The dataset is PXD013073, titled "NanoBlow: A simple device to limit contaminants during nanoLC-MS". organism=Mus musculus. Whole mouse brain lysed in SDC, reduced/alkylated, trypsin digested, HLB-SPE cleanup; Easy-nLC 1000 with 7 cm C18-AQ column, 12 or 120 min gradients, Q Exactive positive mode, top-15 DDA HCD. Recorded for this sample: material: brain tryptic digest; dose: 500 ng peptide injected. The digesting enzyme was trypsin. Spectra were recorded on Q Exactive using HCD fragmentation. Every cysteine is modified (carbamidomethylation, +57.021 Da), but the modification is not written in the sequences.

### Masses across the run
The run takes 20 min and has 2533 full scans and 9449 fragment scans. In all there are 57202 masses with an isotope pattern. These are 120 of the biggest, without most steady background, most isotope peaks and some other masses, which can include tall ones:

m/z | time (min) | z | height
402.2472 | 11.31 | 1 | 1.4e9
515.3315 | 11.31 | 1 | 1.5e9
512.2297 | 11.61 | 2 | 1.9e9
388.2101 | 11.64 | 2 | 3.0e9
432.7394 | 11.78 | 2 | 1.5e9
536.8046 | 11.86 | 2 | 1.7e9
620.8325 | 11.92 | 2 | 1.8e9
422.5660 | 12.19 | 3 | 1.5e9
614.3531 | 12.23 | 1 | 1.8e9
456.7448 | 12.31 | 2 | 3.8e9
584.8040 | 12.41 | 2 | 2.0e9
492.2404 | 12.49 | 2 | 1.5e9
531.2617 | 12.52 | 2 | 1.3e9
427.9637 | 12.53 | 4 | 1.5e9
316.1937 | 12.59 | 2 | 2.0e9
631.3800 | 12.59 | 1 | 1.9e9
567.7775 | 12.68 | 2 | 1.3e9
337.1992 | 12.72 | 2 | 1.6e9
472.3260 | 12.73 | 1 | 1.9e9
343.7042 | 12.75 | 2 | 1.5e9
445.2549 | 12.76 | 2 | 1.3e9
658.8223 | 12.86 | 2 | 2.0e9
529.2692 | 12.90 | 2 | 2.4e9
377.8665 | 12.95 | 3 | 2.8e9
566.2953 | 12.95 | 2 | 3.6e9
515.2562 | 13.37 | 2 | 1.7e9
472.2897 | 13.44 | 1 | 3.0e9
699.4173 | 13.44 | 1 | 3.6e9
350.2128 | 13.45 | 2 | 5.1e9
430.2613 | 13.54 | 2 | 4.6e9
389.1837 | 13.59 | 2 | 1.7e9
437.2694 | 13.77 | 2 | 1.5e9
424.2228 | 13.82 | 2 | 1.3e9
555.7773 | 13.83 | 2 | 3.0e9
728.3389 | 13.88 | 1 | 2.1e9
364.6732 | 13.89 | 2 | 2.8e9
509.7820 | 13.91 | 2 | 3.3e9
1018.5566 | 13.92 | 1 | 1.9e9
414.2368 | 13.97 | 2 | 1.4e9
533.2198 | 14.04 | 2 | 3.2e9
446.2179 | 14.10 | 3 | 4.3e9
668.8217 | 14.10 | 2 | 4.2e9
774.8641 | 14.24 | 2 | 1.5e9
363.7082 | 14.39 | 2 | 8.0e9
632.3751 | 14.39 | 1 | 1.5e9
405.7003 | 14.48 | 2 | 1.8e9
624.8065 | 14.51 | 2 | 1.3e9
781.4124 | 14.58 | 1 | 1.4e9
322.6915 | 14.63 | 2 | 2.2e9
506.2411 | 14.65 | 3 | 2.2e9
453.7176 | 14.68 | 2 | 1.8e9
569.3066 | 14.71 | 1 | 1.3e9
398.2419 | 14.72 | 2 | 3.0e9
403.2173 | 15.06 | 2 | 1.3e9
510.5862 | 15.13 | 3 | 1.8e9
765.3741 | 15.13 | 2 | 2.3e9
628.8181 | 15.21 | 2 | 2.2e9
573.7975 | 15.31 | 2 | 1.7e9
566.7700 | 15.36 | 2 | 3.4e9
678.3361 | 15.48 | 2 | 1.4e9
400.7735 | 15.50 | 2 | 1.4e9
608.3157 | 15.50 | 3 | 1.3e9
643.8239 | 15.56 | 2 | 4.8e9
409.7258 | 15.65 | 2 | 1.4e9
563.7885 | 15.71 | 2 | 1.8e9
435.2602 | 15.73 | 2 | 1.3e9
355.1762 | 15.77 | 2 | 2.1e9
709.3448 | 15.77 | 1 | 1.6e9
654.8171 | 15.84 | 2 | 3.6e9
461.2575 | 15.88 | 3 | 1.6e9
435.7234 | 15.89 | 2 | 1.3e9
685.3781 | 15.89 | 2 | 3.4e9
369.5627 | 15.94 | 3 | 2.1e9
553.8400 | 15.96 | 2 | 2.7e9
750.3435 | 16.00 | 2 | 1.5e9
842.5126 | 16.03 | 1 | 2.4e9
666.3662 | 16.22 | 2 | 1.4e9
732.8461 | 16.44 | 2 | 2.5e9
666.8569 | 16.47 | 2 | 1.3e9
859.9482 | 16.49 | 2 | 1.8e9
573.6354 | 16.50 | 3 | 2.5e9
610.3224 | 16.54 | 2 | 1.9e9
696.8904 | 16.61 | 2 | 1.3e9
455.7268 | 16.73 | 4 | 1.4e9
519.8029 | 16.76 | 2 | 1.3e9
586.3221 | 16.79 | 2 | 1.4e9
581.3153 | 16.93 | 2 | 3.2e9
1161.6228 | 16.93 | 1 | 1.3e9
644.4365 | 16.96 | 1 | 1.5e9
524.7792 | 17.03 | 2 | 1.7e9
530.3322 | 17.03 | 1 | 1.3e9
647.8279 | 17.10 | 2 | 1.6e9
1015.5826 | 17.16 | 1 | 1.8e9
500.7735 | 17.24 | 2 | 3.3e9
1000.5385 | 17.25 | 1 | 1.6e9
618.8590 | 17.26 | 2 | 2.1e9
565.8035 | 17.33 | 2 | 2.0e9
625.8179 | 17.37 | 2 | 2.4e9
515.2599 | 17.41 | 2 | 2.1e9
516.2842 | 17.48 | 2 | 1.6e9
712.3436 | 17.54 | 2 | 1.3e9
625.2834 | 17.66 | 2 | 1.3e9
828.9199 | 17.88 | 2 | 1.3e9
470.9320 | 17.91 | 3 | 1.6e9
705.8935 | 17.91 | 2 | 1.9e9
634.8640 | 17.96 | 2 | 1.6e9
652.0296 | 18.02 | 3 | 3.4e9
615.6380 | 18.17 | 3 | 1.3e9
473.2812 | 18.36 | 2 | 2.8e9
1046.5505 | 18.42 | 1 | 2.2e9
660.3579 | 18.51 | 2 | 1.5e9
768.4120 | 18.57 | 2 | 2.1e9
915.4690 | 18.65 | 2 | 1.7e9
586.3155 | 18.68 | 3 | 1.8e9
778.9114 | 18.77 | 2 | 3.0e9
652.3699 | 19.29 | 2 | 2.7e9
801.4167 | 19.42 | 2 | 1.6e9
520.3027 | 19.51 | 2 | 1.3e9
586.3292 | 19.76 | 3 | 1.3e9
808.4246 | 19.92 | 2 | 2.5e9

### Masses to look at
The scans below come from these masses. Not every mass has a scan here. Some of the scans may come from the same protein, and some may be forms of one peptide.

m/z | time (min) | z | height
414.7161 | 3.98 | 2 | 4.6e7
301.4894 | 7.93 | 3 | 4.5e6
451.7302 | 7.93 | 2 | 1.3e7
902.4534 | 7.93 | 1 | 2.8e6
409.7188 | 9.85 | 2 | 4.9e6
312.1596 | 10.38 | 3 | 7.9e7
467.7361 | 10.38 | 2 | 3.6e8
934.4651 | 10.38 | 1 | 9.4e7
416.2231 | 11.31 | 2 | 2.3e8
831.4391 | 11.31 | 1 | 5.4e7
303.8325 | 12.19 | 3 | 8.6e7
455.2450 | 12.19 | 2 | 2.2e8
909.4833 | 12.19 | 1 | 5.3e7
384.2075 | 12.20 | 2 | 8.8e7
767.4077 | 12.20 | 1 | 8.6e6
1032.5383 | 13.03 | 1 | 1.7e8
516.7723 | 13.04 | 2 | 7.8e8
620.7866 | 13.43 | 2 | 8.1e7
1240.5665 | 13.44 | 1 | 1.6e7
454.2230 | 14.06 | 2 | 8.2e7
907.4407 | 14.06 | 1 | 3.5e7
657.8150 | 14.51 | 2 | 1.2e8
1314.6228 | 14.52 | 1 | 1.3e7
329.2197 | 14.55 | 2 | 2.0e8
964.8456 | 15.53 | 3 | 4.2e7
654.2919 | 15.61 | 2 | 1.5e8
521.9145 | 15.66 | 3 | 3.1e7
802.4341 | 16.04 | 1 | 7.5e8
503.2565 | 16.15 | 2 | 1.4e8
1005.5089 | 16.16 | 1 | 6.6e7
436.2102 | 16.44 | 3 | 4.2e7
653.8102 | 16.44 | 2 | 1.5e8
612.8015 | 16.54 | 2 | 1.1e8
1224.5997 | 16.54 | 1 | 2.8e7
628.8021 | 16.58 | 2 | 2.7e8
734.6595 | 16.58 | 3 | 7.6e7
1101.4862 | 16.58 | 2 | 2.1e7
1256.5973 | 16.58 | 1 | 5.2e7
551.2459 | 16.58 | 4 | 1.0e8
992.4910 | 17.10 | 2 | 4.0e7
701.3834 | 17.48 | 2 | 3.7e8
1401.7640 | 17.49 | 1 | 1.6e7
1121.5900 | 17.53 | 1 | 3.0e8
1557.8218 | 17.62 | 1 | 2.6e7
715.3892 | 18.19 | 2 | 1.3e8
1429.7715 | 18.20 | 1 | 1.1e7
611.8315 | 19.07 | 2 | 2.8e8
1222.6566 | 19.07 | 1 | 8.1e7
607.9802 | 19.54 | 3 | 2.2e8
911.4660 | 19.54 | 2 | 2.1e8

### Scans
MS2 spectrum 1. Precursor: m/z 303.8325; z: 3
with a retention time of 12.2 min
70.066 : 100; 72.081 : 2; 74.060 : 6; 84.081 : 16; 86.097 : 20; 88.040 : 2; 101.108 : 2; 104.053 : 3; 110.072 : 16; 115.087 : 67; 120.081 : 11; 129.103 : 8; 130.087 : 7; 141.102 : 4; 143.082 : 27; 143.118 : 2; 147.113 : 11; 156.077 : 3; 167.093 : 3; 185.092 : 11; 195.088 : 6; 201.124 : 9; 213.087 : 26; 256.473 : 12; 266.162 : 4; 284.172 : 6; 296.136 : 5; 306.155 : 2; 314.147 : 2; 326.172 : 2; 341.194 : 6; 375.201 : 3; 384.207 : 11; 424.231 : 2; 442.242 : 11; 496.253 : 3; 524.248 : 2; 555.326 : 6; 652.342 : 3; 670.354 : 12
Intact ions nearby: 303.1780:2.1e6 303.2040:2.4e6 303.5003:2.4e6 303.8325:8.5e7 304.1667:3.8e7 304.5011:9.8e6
Interpretation: AAPDITGHK (0.99)
From: Neuroplastin (Nptn, P97300)
Annotation: imm. P at 70.07, a2 at 115.09, b2 at 143.08, int PD at 213.09, imm. L/I at 86.10, imm. H at 110.07, imm. K-NH3 at 84.08, y6 at 670.35, y7(3+) at 256.47, y1 at 147.11, y4 at 442.24, int PD-CO at 185.09, y7(2+) at 384.21, y1-H2O at 129.10, y1-NH3 at 130.09, y3 at 341.19, y5 at 555.33, y1(2+) at 74.06, int GH at 195.09, y2 at 284.17, int TGH at 296.14, y2-H2O at 266.16, y7-H2O(2+) at 375.20, y6-H2O at 652.34, int GH-CO at 167.09, y4-H2O at 424.23, int PDI at 326.17, imm. D at 88.04, imm. K at 101.11

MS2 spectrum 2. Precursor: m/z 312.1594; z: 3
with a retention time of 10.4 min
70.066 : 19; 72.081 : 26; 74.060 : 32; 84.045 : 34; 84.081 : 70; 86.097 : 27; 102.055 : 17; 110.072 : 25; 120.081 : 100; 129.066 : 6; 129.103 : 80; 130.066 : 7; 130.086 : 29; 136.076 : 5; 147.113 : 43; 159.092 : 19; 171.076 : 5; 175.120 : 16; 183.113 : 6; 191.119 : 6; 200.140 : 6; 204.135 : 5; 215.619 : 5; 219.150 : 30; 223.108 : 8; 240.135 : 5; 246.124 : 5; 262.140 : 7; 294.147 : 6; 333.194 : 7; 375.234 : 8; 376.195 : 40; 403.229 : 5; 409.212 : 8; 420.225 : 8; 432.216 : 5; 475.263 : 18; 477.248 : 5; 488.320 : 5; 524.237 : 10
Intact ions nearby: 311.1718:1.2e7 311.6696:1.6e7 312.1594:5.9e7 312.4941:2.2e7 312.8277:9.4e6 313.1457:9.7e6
Interpretation: AKEEGSWK (0.99)
From: Sodium/potassium-transporting ATPase subunit beta-1 (Atp1b1, P14094)
Annotation: y1-H2O at 129.10, imm. K-NH3 at 84.08, y1 at 147.11, imm. E-H2O at 84.05, y1(2+) at 74.06, y1-NH3 at 130.09, imm. W at 159.09, imm. E at 102.06, y3 at 420.23, y2 at 333.19, b2-NH3 at 183.11, b2 at 200.14, y7(2+) at 432.22, y4 at 477.25

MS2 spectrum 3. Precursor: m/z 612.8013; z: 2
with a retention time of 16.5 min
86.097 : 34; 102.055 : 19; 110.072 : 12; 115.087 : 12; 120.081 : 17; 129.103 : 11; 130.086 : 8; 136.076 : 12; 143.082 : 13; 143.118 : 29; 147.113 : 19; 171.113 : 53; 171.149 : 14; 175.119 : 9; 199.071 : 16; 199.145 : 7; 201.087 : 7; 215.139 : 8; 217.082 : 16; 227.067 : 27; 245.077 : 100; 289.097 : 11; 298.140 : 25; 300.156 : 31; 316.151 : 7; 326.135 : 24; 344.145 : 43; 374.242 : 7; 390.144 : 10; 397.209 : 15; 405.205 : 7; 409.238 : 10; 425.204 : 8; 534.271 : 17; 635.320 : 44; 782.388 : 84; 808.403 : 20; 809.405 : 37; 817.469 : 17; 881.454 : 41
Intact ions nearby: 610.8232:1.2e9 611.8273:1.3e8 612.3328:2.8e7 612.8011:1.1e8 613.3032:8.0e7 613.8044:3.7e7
Interpretation: EDVVFTCQVK (0.99)
From: Tyrosine-protein phosphatase non-receptor type substrate 1 (Sirpa, P97797)
Annotation: b2 at 245.08, y6 at 782.39, y5 at 635.32, b3 at 344.15, y7 at 881.45, b2-H2O at 227.07, b3-H2O at 326.14, a1 at 102.06, y1 at 147.11, y4 at 534.27, imm. F at 120.08, a2 at 217.08, int VV-CO at 171.15, int CQ at 289.10, y1-H2O at 129.10, int TCQ at 390.14, b4-H2O at 425.20, y1-NH3 at 130.09, int VV at 199.15, y3 at 374.24, a3 at 316.15

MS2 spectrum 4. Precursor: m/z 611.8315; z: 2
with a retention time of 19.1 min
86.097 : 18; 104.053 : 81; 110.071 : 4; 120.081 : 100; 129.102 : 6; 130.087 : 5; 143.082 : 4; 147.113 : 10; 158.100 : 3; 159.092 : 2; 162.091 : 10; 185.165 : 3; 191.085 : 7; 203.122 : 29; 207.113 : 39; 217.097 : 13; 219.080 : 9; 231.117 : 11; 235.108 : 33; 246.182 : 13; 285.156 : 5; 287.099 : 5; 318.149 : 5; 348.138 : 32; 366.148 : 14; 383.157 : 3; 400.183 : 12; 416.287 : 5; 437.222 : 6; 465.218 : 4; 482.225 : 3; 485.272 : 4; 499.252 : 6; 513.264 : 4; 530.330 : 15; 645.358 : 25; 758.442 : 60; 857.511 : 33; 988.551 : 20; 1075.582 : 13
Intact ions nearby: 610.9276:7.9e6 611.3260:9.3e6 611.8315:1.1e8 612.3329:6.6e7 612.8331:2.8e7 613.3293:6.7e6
Interpretation: FSMVIDNGIVK (0.99)
From: Peroxiredoxin-5, mitochondrial (Prdx5, P99029)
Annotation: imm. F at 120.08, imm. M at 104.05, y7 at 758.44, a2 at 207.11, y8 at 857.51, b2 at 235.11, b3-H2O at 348.14, int MV-CO at 203.12, y6 at 645.36, y9 at 988.55, imm. L/I at 86.10, y5 at 530.33, b3 at 366.15, y10 at 1075.58, y2 at 246.18, b2-H2O at 217.10, int IDNG at 400.18, int MV at 231.12, y1 at 147.11, int SM at 219.08, int SM-CO at 191.09, y1-H2O at 129.10, a4 at 437.22, y4 at 416.29, int SMV at 318.15, int DNG at 287.10, int NGI at 285.16, y1-NH3 at 130.09, b4 at 465.22

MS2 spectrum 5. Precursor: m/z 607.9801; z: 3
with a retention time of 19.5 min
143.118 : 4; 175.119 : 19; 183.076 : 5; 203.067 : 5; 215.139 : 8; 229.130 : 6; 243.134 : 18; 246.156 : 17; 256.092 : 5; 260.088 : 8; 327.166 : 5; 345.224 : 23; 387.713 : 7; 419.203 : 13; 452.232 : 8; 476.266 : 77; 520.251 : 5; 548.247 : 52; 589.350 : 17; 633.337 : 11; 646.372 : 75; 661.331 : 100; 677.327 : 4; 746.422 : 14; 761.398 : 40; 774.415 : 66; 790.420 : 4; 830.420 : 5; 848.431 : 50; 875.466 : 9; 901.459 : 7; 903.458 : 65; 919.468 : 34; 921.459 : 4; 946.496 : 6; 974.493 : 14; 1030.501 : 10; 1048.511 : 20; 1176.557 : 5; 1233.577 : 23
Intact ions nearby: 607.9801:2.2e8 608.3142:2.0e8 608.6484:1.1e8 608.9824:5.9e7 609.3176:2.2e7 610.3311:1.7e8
Interpretation: RFDEILEASDGIMVAR (0.99)
From: Pyruvate kinase PKM (Pkm, P52480)
Annotation: b5 at 661.33, y4 at 476.27, y6 at 646.37, b6 at 774.42, b7 at 903.46, b4 at 548.25, y8 at 848.43, y7 at 761.40, y9 at 919.47, y3 at 345.22, b11 at 1233.58, y10 at 1048.51, y1 at 175.12, int EI at 243.13, y2 at 246.16, y5 at 589.35, a6 at 746.42, b8 at 974.49, b3 at 419.20, a5 at 633.34, y10-H2O at 1030.50, a7 at 875.47, b7(2+) at 452.23, int SDG at 260.09, int EI-CO at 215.14, b6(2+) at 387.71, y9-H2O at 901.46, a8 at 946.50, y2-NH3 at 229.13, int SD at 203.07, y8-H2O at 830.42, a4 at 520.25, b10 at 1176.56

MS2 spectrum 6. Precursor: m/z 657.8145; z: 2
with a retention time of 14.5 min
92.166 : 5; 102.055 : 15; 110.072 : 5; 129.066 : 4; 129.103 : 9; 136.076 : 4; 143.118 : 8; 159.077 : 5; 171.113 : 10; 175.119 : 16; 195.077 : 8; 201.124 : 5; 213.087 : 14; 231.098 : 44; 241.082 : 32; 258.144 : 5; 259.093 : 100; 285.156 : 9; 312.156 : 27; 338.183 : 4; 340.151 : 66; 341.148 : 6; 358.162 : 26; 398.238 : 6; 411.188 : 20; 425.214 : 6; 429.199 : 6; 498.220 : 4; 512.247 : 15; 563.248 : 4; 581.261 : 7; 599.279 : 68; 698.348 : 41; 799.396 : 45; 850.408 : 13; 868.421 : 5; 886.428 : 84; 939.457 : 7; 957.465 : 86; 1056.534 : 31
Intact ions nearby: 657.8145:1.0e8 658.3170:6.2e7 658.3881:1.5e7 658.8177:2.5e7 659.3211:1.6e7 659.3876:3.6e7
Interpretation: EEVASTVSSSYR (0.99)
From: Microtubule-associated protein 6 (Map6, Q7TSJ2)
Annotation: b2 at 259.09, y9 at 957.47, y8 at 886.43, y5 at 599.28, b3-H2O at 340.15, y7 at 799.40, a2 at 231.10, y6 at 698.35, b2-H2O at 241.08, y10 at 1056.53, b3 at 358.16, b4-H2O at 411.19, y1 at 175.12, y4 at 512.25, a1 at 102.06, int VA at 171.11, int VA-CO at 143.12, y9-H2O at 939.46, b4 at 429.20, y3 at 425.21, int AS at 159.08, int TV at 201.12, y8-H2O at 868.42, int VAS at 258.14, imm. Y at 136.08, y2 at 338.18, b5-H2O at 498.22

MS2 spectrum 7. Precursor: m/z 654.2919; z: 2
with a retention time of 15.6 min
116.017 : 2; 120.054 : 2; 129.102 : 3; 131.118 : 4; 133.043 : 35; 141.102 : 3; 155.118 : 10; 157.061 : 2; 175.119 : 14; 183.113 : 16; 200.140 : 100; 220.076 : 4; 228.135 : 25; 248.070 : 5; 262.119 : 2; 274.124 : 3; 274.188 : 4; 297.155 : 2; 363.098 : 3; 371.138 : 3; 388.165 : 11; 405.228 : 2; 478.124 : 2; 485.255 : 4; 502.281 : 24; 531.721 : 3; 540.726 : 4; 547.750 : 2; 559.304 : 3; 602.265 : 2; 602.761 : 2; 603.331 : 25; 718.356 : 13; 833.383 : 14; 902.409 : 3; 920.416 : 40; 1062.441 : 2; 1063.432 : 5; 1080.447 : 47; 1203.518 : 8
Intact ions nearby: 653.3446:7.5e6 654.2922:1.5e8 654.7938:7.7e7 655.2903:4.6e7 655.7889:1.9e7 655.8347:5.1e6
Interpretation: NLCSDDTPMVR (0.99)
From: Serine/threonine-protein phosphatase 2A 65 kDa regulatory subunit A alpha isoform (Ppp2r1a, Q76MZ3)
Annotation: a2 at 200.14, y9 at 1080.45, y8 at 920.42, imm. C(cam) at 133.04, y5 at 603.33, b2 at 228.14, y4 at 502.28, y1 at 175.12, y7 at 833.38, y6 at 718.36, b3 at 388.17, int CS at 248.07, y9(2+) at 540.73, y2 at 274.19, int CS-CO at 220.08, y4-NH3 at 485.26, int LC at 274.12, y9-H2O(2+) at 531.72, y8-H2O at 902.41, int CSD at 363.10, b3-NH3 at 371.14, y9-H2O at 1062.44, int CSDD at 478.12, y3 at 405.23

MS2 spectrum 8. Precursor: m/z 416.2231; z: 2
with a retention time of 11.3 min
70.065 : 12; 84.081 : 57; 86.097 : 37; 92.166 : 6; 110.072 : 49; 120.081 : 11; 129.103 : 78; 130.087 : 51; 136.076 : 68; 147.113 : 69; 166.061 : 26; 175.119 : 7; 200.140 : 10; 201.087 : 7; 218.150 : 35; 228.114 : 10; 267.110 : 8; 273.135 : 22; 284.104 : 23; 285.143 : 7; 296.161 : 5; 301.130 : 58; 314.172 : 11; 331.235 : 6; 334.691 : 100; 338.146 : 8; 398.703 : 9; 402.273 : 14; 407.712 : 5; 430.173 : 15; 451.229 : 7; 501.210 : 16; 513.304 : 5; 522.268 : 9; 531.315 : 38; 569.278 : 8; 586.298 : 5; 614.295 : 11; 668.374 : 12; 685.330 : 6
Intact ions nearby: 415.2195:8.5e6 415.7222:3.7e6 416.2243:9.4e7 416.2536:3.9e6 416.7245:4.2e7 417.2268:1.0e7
Interpretation: YHEALAK (0.99)
From: Superoxide dismutase [Mn], mitochondrial (Sod2, P09671)
Annotation: y6(2+) at 334.69, y1-H2O at 129.10, y1 at 147.11, imm. Y at 136.08, b2 at 301.13, imm. K-NH3 at 84.08, y1-NH3 at 130.09, imm. H at 110.07, y5 at 531.32, imm. L/I at 86.10, y2 at 218.15, a2 at 273.14, b4 at 501.21, b3 at 430.17, y4 at 402.27, y6 at 668.37, b5 at 614.30, int EAL at 314.17, y2-H2O at 200.14, int HE at 267.11, int HEA at 338.15, int EA at 201.09, int HEAL at 451.23, b6 at 685.33, y3 at 331.24, y5-H2O at 513.30, int EAL-H2O at 296.16, p-NH3(2+) at 407.71, a5 at 586.30

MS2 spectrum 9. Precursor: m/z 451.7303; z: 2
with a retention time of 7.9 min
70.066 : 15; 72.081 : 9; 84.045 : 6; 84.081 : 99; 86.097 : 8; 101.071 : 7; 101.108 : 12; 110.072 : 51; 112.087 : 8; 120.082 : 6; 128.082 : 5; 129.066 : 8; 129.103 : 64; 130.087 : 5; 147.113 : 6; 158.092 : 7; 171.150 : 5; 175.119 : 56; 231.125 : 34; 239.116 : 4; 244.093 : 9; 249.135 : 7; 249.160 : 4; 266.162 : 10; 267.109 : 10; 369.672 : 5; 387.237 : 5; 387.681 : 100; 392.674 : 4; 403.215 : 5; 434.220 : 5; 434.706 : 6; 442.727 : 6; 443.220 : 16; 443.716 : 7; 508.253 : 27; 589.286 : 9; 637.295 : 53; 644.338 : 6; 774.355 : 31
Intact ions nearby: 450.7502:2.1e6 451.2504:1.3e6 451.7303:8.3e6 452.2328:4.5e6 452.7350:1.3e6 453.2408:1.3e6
Interpretation: KHEGFER (0.99)
From: Spectrin alpha chain, non-erythrocytic 1 (Sptan1, P16546)
Annotation: y6(2+) at 387.68, imm. K-NH3 at 84.08, y1 at 175.12, y5 at 637.30, imm. H at 110.07, y6 at 774.36, y4 at 508.25, p-NH3(2+) at 443.22, a1 at 101.11, b2 at 266.16, int HE at 267.11, imm. R-NH3 at 112.09, y1-NH3 at 158.09, b2-NH3 at 249.14, p-H2O(2+) at 442.73, imm. F at 120.08, imm. E-H2O at 84.05, b4-H2O at 434.22, int HE-CO at 239.12

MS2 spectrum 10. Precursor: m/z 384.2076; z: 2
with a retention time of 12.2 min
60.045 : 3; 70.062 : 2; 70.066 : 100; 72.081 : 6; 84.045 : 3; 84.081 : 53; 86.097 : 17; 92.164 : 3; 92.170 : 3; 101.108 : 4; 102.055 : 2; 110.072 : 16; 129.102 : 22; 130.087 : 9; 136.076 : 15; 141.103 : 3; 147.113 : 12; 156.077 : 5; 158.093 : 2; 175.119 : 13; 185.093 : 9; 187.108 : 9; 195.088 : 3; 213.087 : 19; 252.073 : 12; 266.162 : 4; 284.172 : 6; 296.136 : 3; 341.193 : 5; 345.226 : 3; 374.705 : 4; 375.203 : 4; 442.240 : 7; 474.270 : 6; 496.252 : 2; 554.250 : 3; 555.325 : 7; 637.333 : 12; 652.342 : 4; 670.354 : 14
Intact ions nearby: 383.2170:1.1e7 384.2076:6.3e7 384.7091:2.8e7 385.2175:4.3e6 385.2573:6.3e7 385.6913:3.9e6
Relative to scan 1, the neutral mass is about 142.08 Da lighter. The two peak together, so the shorter may have broken off the longer in the ion source. The peaks in common include that scan's y1, y2, y3, y4, y5 and y6.
Interpretation: PDITGHK (0.99)
From: Neuroplastin (Nptn, P97300)
Annotation: imm. P at 70.07, imm. K-NH3 at 84.08, y1-H2O at 129.10, b2 at 213.09, imm. L/I at 86.10, imm. H at 110.07, y6 at 670.35, y1 at 147.11, a2 at 185.09, y1-NH3 at 130.09, y5 at 555.33, y4 at 442.24, y2 at 284.17, y3 at 341.19, y6-H2O at 652.34, p-H2O(2+) at 375.20, imm. K at 101.11, y2-H2O at 266.16, int TGH at 296.14, int GH at 195.09

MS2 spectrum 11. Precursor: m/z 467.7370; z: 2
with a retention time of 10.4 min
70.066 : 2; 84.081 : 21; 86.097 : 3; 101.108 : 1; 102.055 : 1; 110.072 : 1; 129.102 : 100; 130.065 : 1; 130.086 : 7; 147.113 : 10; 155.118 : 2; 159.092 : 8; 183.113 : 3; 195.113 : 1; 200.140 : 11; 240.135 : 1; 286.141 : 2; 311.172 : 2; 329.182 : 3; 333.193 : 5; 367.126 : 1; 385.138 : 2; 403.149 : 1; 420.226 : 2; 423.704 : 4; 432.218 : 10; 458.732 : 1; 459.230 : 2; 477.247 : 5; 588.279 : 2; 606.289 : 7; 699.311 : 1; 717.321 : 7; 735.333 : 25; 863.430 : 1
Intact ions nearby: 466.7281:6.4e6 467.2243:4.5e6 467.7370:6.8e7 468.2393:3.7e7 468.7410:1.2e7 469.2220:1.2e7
Same neutral mass as scan 2, at another charge and at about the same time. Shared peaks include that scan's b2, y1, y2, y3, y4 and y7(2+).
Interpretation: AKEEGSWK (0.99)
From: Sodium/potassium-transporting ATPase subunit beta-1 (Atp1b1, P14094)
Annotation: y1-H2O at 129.10, y6 at 735.33, imm. K-NH3 at 84.08, b2 at 200.14, y1 at 147.11, y7(2+) at 432.22, imm. W at 159.09, y6-H2O at 717.32, y5 at 606.29, y1-NH3 at 130.09, y4 at 477.25, y2 at 333.19, y7-NH3(2+) at 423.70, b2-NH3 at 183.11, b3 at 329.18, y5-H2O at 588.28, b3-H2O at 311.17, y3 at 420.23, p-H2O(2+) at 458.73, imm. E at 102.06, y7 at 863.43, imm. K at 101.11, int EEGS at 403.15

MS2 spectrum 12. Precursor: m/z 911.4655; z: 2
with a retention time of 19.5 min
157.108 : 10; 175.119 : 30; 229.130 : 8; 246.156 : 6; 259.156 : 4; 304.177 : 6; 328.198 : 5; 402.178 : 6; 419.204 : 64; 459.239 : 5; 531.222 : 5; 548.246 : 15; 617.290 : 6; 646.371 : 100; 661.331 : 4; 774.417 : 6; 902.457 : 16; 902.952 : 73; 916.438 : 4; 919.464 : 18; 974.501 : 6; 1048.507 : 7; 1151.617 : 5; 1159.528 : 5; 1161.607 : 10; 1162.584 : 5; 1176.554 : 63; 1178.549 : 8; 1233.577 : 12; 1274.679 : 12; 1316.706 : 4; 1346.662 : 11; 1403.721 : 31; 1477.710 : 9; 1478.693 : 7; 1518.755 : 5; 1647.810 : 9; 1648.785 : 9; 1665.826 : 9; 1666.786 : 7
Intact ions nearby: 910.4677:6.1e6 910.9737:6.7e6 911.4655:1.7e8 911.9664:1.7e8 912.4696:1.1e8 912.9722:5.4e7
Same neutral mass as scan 5, in a different charge state and at about the same time. The peaks in common include that scan's b8, b10, b11, y1, y2, y6, y9 and y10.
Interpretation: RFDEILEASDGIMVAR (0.99)
From: Pyruvate kinase PKM (Pkm, P52480)
Annotation: y6 at 646.37, p-NH3(2+) at 902.95, b3 at 419.20, b10 at 1176.55, y13 at 1403.72, y1 at 175.12, y9 at 919.46, p-H2O(2+) at 902.46, b4 at 548.25, y12 at 1274.68, b11 at 1233.58, b12 at 1346.66, y1-H2O at 157.11, y11 at 1161.61, b15 at 1647.81, b13 at 1477.71, y15 at 1665.83, y15-NH3 at 1648.79, y2-NH3 at 229.13, y10 at 1048.51, b6 at 774.42, y2 at 246.16, b2 at 304.18, b11(2+) at 617.29, b3-NH3 at 402.18, b8 at 974.50, y14 at 1518.76, b10-NH3 at 1159.53, b4-NH3 at 531.22, y4-NH3 at 459.24, y3-NH3 at 328.20, b5 at 661.33

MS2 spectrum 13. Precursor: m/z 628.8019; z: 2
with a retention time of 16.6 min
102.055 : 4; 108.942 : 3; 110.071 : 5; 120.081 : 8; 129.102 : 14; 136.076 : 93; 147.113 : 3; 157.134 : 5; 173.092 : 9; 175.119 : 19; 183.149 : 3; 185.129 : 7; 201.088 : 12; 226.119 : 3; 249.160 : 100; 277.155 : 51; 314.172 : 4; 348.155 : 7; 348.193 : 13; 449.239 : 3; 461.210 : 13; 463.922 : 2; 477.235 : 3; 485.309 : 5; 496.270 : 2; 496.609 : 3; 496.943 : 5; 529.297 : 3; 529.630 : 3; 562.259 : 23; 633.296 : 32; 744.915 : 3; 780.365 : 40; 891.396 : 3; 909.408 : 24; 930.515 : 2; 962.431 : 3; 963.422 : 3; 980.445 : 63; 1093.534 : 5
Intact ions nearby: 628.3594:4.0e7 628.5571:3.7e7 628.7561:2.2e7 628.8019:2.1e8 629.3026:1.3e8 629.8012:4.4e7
Interpretation: YLAEFATGNDR (0.99)
From: 14-3-3 protein epsilon (Ywhae, P62259)
Annotation: a2 at 249.16, imm. Y at 136.08, y9 at 980.45, b2 at 277.16, y7 at 780.37, y6 at 633.30, y8 at 909.41, y5 at 562.26, y1 at 175.12, b3 at 348.19, y4 at 461.21, int AE at 201.09, int AT at 173.09, imm. F at 120.08, int AEF at 348.16, int LA at 185.13, y10 at 1093.53, int LA-CO at 157.13, int LAE at 314.17, imm. E at 102.06, b4 at 477.24, a4 at 449.24, y8-H2O at 891.40, y9-H2O at 962.43, y9-NH3 at 963.42

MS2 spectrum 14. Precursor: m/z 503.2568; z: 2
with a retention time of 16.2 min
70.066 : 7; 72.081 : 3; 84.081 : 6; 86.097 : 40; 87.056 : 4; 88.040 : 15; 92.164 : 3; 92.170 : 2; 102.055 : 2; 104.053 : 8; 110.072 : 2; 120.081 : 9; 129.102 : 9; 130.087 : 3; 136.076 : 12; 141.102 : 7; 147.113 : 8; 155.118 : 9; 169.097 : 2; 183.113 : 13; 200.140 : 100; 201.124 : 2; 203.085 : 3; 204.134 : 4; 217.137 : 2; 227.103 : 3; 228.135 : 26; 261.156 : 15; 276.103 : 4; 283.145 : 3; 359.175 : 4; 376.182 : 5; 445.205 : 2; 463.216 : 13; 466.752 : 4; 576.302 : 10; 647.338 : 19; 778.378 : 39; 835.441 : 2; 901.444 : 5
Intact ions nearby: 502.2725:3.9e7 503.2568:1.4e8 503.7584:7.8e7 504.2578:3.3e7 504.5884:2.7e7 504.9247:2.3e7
Interpretation: NIMALSDGGK (0.99)
From: Calbindin (Calb1, P12658)
Annotation: a2 at 200.14, imm. L/I at 86.10, y8 at 778.38, b2 at 228.14, y7 at 647.34, imm. D at 88.04, y3 at 261.16, y5 at 463.22, int LS-H2O at 183.11, y6 at 576.30, y1-H2O at 129.10, y1 at 147.11, imm. M at 104.05, imm. K-NH3 at 84.08, y4 at 376.18, y2 at 204.13, b3 at 359.18, a1 at 87.06, int MA at 203.09, y1-NH3 at 130.09, y5-H2O at 445.21, int LS at 201.12

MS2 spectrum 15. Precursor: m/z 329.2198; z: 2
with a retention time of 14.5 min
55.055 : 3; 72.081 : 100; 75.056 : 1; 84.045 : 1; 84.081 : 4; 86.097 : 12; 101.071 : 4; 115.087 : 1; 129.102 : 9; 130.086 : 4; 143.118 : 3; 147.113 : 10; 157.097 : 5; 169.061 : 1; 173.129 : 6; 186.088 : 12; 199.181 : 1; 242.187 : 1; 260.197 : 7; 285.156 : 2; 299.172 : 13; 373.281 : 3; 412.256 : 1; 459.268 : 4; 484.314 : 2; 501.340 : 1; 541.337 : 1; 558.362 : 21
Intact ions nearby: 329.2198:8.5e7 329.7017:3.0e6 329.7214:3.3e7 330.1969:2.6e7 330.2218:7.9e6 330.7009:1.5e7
Interpretation: no peptide assigned

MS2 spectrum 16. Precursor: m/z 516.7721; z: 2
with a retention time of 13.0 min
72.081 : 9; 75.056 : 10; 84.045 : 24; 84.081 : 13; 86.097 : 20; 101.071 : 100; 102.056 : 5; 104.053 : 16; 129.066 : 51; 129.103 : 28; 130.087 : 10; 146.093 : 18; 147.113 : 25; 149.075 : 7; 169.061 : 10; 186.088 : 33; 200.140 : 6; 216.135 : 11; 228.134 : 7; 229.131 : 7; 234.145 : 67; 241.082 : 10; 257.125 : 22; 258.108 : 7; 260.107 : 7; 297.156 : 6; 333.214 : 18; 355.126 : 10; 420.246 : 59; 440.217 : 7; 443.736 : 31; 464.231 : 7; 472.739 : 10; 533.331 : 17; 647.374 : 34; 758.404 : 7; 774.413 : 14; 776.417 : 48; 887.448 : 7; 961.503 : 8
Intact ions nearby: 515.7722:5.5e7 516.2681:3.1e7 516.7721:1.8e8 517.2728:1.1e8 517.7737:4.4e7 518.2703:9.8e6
Interpretation: AGQENISVSK (0.99)
From: Sodium/potassium-transporting ATPase subunit alpha-2 (Atp1a2, Q6PIE5)
Annotation: a2 at 101.07, y2 at 234.15, y4 at 420.25, b2 at 129.07, y7 at 776.42, y6 at 647.37, int GQ at 186.09, y8-H2O(2+) at 443.74, y1-H2O at 129.10, y1 at 147.11, imm. E-H2O at 84.05, b3 at 257.13, imm. L/I at 86.10, y3 at 333.21, y5 at 533.33, imm. K-NH3 at 84.08, y2-H2O at 216.14, y9-NH3(2+) at 472.74, y1-NH3 at 130.09, imm. V at 72.08, y9 at 961.50, y8-NH3 at 887.45, y7-H2O at 758.40, int NI at 228.13, int QE at 258.11, a3 at 229.13, int NI-CO at 200.14, imm. E at 102.06

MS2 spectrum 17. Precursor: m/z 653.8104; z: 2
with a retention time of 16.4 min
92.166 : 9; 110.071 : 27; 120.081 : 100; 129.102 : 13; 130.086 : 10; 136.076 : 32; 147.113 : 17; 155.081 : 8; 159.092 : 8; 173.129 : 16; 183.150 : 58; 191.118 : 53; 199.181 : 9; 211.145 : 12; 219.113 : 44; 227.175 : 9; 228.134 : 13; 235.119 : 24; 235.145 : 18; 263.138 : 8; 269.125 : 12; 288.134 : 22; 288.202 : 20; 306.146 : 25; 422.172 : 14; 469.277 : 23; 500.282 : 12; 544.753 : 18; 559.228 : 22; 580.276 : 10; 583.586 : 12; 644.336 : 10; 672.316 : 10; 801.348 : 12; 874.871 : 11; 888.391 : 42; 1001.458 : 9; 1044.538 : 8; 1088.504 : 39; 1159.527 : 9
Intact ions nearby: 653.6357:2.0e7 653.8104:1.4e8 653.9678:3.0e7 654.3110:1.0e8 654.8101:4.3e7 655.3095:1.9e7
Interpretation: FASLSELHCDK (0.99)
From: Beta-globin (Hbb-bs, A8DUK4) (or a close relative)
Annotation: imm. F at 120.08, a2 at 191.12, b2 at 219.11, y7 at 888.39, y9 at 1088.50, imm. H at 110.07, b3 at 306.15, b3-H2O at 288.13, y4 at 559.23, y9(2+) at 544.75, y1 at 147.11, y3 at 422.17, y1-H2O at 129.10, y6 at 801.35, y1-NH3 at 130.09, y10(2+) at 580.28, y5 at 672.32, y8 at 1001.46, y10 at 1159.53

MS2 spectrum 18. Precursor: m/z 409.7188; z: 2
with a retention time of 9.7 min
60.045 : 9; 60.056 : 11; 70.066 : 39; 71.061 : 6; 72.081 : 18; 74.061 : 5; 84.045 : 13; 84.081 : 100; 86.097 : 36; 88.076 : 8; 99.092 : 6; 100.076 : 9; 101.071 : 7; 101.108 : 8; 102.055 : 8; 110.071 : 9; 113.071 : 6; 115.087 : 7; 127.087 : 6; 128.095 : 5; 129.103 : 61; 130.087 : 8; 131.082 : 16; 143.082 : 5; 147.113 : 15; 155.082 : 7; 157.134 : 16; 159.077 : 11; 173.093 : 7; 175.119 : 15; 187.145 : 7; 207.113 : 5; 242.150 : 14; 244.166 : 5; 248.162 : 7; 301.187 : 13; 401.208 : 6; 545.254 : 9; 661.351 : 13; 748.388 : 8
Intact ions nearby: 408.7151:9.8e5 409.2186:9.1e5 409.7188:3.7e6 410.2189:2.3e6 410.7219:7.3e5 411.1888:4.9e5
Interpretation: KEVEGEK (0.55) / other (0.45)
From: Ankyrin repeat domain 12 (Ankrd12, G5E893), if the peptide is right
Annotation: imm. K-NH3 at 84.08, y1-H2O at 129.10, imm. V at 72.08, y1 at 147.11, imm. E-H2O at 84.05, y1-NH3 at 130.09, imm. E at 102.06, a1 at 101.11, p-NH3(2+) at 401.21

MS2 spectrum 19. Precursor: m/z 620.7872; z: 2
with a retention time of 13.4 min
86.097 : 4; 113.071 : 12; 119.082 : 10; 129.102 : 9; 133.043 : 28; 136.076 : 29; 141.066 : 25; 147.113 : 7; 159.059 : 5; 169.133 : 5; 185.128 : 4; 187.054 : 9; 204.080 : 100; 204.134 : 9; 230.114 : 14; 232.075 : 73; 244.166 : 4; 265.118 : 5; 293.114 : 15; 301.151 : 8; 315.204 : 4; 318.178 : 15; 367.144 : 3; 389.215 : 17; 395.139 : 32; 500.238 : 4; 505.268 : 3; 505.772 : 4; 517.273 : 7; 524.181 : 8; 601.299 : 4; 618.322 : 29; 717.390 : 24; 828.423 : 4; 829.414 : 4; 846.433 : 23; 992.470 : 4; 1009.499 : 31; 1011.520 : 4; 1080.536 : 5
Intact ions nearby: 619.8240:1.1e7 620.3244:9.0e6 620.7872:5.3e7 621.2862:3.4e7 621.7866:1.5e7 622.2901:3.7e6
Interpretation: CAYEVTQANGK (0.99)
From: Syntaxin-binding protein 1 (Stxbp1, O08599)
Annotation: a2 at 204.08, b2 at 232.08, b3 at 395.14, y9 at 1009.50, y6 at 618.32, imm. Y at 136.08, a1 at 133.04, y7 at 717.39, y8 at 846.43, y4 at 389.22, int YE at 293.11, y3 at 318.18, int TQ at 230.11, y2 at 204.13, y1-H2O at 129.10, y3-NH3 at 301.15, b4 at 524.18, y1 at 147.11, y5 at 517.27, int YE-CO at 265.12, y10 at 1080.54, y6-NH3 at 601.30, y8-H2O at 828.42, y9-NH3 at 992.47, a3 at 367.14

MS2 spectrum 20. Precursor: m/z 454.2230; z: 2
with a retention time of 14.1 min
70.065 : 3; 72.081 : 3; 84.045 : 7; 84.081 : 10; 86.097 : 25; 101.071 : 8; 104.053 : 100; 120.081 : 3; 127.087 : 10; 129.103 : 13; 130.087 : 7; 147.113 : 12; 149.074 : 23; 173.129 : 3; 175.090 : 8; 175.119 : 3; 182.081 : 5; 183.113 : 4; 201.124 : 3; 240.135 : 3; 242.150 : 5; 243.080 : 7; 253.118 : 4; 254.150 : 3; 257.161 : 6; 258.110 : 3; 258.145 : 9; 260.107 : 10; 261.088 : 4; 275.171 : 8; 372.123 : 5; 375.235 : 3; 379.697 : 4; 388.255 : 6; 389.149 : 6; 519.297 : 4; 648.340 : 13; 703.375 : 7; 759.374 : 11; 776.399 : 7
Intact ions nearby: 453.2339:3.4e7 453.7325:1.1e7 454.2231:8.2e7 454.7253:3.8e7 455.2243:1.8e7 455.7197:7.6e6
Interpretation: MQEMLQK (0.99)
From: Septin-5 (Septin5, Q9Z2Q6)
Annotation: imm. M at 104.05, imm. L/I at 86.10, y5 at 648.34, y1-H2O at 129.10, y1 at 147.11, y6-NH3 at 759.37, b2 at 260.11, imm. K-NH3 at 84.08, y2-NH3 at 258.15, imm. Q at 101.07, y2 at 275.17, b2-NH3 at 243.08, imm. E-H2O at 84.05, y6 at 776.40, y1-NH3 at 130.09, y3 at 388.26, b3 at 389.15, y2-H2O at 257.16, b3-NH3 at 372.12, int LQ at 242.15, y6-H2O(2+) at 379.70, y4 at 519.30, int EM at 261.09, int QE at 258.11

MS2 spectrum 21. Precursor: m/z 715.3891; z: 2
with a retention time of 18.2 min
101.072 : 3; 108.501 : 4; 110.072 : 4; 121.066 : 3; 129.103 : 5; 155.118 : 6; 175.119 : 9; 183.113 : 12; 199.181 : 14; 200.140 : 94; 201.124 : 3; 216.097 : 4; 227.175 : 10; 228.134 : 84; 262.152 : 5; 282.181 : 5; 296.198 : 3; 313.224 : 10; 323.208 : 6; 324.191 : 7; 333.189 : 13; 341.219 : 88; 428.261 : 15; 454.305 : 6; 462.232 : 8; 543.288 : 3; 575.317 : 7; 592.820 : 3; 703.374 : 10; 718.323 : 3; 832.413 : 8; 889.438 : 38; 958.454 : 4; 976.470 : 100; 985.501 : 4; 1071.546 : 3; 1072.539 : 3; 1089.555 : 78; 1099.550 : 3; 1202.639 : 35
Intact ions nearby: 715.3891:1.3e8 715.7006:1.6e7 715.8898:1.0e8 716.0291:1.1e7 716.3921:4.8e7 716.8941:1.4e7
Interpretation: NLLLSGEQLEASR (0.99)
From: Sideroflexin-3 (Sfxn3, Q91V61)
Annotation: y9 at 976.47, a2 at 200.14, b3 at 341.22, b2 at 228.13, y10 at 1089.56, y8 at 889.44, y11 at 1202.64, int LL-CO at 199.18, y3 at 333.19, int LS-H2O at 183.11, a3 at 313.22, y6 at 703.37, int LL at 227.18, y1 at 175.12, y7 at 832.41, y4 at 462.23, b3-NH3 at 324.19, y5 at 575.32, b4 at 454.31, b3-H2O at 323.21, y2 at 262.15, y9-H2O at 958.45, imm. Q at 101.07, y11-H2O(2+) at 592.82, y10-H2O at 1071.55, int LS at 201.12

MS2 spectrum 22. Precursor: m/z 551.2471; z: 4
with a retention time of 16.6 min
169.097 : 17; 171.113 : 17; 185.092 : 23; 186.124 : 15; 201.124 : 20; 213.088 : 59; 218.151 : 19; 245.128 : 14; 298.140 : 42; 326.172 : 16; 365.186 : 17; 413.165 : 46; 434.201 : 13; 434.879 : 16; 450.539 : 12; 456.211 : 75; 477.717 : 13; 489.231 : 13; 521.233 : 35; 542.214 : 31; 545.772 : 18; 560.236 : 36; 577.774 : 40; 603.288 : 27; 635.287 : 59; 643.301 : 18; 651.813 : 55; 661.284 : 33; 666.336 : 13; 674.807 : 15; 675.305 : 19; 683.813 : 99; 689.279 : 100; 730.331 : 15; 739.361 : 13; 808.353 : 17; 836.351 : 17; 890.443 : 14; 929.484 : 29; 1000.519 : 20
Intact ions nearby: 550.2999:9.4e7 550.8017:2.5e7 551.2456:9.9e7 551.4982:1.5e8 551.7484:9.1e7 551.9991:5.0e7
Interpretation: FPAEDEFPDLSSHNNHM(+15.99)AK (0.98)
From: Creatine kinase B-type (Ckb, Q04447)
Annotation: b6 at 689.28, y12(2+) at 683.81, y12(3+) at 456.21, y11(2+) at 635.29, int PD at 213.09, y12-CH4SO(2+) at 651.81, int PAED at 413.17, int PAE at 298.14, y10(2+) at 577.77, b5 at 560.24, y9(2+) at 521.23, a6 at 661.28, int PAEDE at 542.21, y11-CH4SO(2+) at 603.29, int PD-CO at 185.09, y2-NH3 at 201.12, y2 at 218.15, y12-NH3(2+) at 675.31, y10-CH4SO(2+) at 545.77, int PA at 169.10, a7 at 808.35, b7 at 836.35, y3 at 365.19, int PDL at 326.17, y12-H2O(2+) at 674.81, y6 at 730.33, b2 at 245.13, y6-CH4SO at 666.34, y8(2+) at 477.72, y9-CH4SO(2+) at 489.23, y7(2+) at 434.20

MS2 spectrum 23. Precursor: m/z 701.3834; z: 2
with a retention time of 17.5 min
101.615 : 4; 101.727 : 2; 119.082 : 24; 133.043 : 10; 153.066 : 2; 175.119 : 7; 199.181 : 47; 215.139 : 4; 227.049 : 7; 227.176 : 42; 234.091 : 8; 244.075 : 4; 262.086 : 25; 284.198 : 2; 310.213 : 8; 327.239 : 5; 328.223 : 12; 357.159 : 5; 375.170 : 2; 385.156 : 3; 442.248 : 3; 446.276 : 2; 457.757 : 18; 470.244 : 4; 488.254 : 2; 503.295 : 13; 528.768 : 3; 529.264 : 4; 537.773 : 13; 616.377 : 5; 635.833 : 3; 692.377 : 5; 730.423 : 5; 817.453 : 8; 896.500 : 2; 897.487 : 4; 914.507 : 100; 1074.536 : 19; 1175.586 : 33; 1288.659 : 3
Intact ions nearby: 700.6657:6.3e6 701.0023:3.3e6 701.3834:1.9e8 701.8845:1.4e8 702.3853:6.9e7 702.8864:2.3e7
Interpretation: ILTCPSNLGTGLR (0.99)
From: Creatine kinase B-type (Ckb, Q04447) (or a close relative)
Annotation: y9 at 914.51, a2 at 199.18, b2 at 227.18, y11 at 1175.59, int TC at 262.09, y10 at 1074.54, y9(2+) at 457.76, y5 at 503.30, y10(2+) at 537.77, b3 at 328.22, imm. C(cam) at 133.04, b3-H2O at 310.21, y8 at 817.45, int TC-CO at 234.09, y1 at 175.12, p-H2O(2+) at 692.38, y6 at 616.38, int LTC-H2O at 357.16, y7 at 730.42, y9-NH3 at 897.49, int LT at 215.14, b4-H2O at 470.24, y10-NH3(2+) at 529.26, int TC-H2O at 244.08, y12-H2O(2+) at 635.83, y10-H2O(2+) at 528.77, y12 at 1288.66, y4 at 446.28, int LTC at 375.17, y9-H2O at 896.50, b4 at 488.25

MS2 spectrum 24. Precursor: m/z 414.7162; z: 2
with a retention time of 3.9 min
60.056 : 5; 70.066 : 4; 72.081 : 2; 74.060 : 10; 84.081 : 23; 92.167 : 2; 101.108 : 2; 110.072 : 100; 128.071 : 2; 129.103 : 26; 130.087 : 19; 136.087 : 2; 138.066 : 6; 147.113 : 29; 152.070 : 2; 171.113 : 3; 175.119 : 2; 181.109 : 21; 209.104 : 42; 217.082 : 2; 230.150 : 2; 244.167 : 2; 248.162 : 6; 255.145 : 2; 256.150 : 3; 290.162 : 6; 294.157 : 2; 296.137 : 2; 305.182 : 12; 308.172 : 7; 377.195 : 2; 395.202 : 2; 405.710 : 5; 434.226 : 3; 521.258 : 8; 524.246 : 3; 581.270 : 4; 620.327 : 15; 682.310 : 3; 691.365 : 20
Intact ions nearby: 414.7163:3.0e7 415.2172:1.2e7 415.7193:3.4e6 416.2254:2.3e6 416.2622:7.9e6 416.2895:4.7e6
Interpretation: HAVSEGTK (0.99)
From: Histone H2B type 1-C/E/G (H2bc4, Q6ZWY9) (or a close relative)
Annotation: imm. H at 110.07, b2 at 209.10, y1 at 147.11, y1-H2O at 129.10, imm. K-NH3 at 84.08, a2 at 181.11, y7 at 691.37, y1-NH3 at 130.09, y6 at 620.33, y3 at 305.18, imm. T at 74.06, y5 at 521.26, b3 at 308.17, b3-H2O at 290.16, y2 at 248.16, p-H2O(2+) at 405.71, b6 at 581.27, int AV at 171.11, y4 at 434.23, b5 at 524.25, b7 at 682.31, imm. K at 101.11, y2-H2O at 230.15, imm. V at 72.08, b4-H2O at 377.20, b4 at 395.20, int SE at 217.08

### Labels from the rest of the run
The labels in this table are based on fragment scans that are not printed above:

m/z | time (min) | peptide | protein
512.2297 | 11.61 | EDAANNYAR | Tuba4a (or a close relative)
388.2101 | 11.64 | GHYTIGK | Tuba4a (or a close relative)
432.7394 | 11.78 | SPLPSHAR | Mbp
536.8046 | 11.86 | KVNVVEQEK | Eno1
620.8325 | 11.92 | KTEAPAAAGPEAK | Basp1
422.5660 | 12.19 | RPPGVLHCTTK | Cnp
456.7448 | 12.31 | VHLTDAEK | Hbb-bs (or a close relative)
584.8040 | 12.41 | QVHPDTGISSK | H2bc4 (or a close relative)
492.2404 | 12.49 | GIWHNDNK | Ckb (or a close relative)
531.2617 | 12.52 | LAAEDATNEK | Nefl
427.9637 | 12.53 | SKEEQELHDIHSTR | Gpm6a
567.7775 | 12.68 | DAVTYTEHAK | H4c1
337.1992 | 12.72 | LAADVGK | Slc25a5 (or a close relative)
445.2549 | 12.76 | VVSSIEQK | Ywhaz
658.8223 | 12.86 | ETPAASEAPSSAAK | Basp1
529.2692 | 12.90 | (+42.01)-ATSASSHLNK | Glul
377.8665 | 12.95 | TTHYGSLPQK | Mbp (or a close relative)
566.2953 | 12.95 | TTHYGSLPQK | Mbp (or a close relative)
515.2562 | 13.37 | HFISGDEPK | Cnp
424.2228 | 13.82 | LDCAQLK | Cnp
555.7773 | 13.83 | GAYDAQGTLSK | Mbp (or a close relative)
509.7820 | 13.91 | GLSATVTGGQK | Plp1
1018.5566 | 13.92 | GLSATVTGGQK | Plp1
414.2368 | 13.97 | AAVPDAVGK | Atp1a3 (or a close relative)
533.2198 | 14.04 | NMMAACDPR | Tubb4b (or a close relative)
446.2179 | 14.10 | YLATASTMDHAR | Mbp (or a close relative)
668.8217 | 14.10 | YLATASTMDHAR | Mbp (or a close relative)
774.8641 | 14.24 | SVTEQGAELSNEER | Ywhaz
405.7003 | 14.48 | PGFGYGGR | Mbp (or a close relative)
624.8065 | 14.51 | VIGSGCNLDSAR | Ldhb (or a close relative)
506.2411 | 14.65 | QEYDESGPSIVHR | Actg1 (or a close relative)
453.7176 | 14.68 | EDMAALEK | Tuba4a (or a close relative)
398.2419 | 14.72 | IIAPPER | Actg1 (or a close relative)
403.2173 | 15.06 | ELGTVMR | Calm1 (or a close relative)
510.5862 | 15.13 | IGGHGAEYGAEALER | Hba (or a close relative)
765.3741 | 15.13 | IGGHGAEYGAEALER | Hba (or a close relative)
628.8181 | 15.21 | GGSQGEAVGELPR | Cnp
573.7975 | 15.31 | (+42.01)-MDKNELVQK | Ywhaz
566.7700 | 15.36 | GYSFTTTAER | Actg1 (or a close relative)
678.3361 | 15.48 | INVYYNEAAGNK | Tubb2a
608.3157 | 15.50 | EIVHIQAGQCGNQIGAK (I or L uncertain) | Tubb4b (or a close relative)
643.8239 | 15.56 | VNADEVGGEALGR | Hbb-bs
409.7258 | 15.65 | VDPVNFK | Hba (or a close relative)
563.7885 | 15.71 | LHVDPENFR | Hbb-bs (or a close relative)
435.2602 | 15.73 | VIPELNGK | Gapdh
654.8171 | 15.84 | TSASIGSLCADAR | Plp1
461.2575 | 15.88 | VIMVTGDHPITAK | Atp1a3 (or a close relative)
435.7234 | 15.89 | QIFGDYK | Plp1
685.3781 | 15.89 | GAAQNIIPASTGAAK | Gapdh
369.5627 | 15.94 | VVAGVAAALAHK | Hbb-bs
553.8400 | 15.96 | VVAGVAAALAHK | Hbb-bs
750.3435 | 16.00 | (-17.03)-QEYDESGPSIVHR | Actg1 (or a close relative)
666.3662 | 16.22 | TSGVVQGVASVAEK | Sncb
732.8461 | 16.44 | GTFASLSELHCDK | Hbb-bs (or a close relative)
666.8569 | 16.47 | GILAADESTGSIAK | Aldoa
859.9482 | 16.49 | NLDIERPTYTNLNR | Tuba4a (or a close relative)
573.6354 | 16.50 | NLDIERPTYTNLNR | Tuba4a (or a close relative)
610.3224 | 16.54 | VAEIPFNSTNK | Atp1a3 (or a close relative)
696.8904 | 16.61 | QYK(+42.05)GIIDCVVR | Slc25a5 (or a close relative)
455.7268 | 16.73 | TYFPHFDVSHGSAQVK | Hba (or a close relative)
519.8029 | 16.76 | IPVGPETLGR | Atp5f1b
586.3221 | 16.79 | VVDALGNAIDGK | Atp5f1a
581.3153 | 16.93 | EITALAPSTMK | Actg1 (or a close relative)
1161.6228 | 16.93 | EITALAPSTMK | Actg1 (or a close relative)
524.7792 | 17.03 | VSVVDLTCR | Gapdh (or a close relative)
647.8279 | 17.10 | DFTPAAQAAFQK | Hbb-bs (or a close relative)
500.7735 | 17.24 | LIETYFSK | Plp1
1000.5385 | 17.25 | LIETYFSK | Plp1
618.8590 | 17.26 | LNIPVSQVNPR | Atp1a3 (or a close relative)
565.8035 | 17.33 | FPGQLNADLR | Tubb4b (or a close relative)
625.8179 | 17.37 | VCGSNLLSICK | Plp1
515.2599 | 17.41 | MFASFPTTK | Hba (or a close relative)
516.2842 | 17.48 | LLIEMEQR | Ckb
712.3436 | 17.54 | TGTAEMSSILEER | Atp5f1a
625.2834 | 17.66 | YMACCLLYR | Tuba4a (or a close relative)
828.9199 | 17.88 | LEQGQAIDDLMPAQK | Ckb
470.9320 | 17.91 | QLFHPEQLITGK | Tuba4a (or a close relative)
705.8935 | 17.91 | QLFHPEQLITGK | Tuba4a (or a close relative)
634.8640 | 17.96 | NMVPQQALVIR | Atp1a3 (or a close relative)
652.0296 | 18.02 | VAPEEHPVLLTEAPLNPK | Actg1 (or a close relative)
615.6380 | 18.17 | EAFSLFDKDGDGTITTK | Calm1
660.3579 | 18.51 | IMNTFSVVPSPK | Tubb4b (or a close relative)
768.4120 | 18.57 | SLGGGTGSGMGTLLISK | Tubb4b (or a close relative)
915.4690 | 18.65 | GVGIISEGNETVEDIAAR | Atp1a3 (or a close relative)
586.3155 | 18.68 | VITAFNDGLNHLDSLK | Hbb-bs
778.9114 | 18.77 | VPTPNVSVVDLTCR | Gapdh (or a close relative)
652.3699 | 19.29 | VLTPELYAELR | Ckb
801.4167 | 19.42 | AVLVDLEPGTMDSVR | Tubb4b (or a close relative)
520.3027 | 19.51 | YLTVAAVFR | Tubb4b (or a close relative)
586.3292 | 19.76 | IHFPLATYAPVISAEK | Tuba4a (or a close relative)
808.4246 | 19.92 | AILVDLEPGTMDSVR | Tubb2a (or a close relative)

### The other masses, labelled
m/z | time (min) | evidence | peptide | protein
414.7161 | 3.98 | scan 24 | HAVSEGTK | H2bc4 (or a close relative)
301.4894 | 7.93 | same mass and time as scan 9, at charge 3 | KHEGFER | Sptan1
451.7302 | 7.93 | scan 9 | KHEGFER | Sptan1
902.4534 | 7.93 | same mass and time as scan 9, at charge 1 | KHEGFER | Sptan1
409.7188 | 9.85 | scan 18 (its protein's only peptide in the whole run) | KEVEGEK (uncertain) | Ankrd12, if the peptide is right (rests on one peptide)
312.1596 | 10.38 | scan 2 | AKEEGSWK | Atp1b1
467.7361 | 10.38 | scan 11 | AKEEGSWK | Atp1b1
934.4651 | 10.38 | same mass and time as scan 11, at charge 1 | AKEEGSWK | Atp1b1
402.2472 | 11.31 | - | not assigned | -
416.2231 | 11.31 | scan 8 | YHEALAK | Sod2
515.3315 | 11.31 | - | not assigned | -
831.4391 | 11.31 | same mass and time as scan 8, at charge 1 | YHEALAK | Sod2
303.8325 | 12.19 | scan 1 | AAPDITGHK | Nptn
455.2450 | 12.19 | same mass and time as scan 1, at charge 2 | AAPDITGHK | Nptn
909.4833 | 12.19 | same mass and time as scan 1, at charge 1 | AAPDITGHK | Nptn
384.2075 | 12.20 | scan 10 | PDITGHK | Nptn
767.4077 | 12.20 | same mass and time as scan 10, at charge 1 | PDITGHK | Nptn
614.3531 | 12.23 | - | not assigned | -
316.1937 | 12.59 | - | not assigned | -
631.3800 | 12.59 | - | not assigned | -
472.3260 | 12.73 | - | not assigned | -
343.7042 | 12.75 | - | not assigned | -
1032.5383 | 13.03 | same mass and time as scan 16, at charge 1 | AGQENISVSK | Atp1a2
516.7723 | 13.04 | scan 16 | AGQENISVSK | Atp1a2
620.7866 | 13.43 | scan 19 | CAYEVTQANGK | Stxbp1
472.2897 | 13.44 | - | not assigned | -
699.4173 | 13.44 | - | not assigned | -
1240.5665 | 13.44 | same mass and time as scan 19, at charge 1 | CAYEVTQANGK | Stxbp1
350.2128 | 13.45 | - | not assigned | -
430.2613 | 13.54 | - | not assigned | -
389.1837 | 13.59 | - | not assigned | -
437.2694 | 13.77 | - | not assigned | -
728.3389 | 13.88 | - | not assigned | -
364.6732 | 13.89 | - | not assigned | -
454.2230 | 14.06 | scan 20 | MQEMLQK | Septin5
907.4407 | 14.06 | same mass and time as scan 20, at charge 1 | MQEMLQK | Septin5
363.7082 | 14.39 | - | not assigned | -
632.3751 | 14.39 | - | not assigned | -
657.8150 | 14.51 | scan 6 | EEVASTVSSSYR | Map6
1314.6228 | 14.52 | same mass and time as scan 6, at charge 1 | EEVASTVSSSYR | Map6
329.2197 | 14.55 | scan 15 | not assigned | -
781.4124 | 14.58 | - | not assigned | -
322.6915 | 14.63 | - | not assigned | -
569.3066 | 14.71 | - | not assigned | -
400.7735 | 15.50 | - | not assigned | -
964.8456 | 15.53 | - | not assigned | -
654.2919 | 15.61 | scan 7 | NLCSDDTPMVR | Ppp2r1a
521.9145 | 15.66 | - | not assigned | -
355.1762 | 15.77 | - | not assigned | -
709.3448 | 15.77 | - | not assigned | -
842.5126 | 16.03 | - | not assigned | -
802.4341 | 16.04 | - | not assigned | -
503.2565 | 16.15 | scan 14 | NIMALSDGGK | Calb1
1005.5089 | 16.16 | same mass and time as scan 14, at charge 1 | NIMALSDGGK | Calb1
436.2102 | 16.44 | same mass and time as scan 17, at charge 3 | FASLSELHCDK | Hbb-bs (or a close relative)
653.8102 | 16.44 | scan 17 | FASLSELHCDK | Hbb-bs (or a close relative)
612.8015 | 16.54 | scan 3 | EDVVFTCQVK | Sirpa
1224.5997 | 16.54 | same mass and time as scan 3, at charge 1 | EDVVFTCQVK | Sirpa
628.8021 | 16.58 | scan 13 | YLAEFATGNDR | Ywhae
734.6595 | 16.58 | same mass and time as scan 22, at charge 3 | FPAEDEFPDLSSHNNHM(+15.99)AK | Ckb
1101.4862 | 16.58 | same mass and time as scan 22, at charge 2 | FPAEDEFPDLSSHNNHM(+15.99)AK | Ckb
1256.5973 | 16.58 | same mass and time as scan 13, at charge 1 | YLAEFATGNDR | Ywhae
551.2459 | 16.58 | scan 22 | FPAEDEFPDLSSHNNHM(+15.99)AK | Ckb
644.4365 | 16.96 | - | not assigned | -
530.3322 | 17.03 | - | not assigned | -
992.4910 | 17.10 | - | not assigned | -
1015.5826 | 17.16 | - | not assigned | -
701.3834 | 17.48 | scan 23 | ILTCPSNLGTGLR | Ckb (or a close relative)
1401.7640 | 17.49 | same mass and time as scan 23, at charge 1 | ILTCPSNLGTGLR | Ckb (or a close relative)
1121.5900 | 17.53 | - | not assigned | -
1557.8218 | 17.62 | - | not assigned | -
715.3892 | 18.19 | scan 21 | NLLLSGEQLEASR | Sfxn3
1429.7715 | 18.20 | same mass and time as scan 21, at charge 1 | NLLLSGEQLEASR | Sfxn3
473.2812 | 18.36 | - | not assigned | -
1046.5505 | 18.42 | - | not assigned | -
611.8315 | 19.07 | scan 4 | FSMVIDNGIVK | Prdx5
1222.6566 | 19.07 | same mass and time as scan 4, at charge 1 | FSMVIDNGIVK | Prdx5
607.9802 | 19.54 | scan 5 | RFDEILEASDGIMVAR | Pkm
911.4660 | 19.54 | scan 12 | RFDEILEASDGIMVAR | Pkm

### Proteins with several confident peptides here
- Scans 1 and 10: 2 peptides of Neuroplastin (Nptn, P97300). These scans cover residues 235-243 of its 397 residues.
- Scans 22 and 23: 2 peptides of Creatine kinase B-type (Ckb, Q04447). These scans cover residues 14-32 and 280-292 of its 381 residues. 1 of the peptides could also come from a close relative.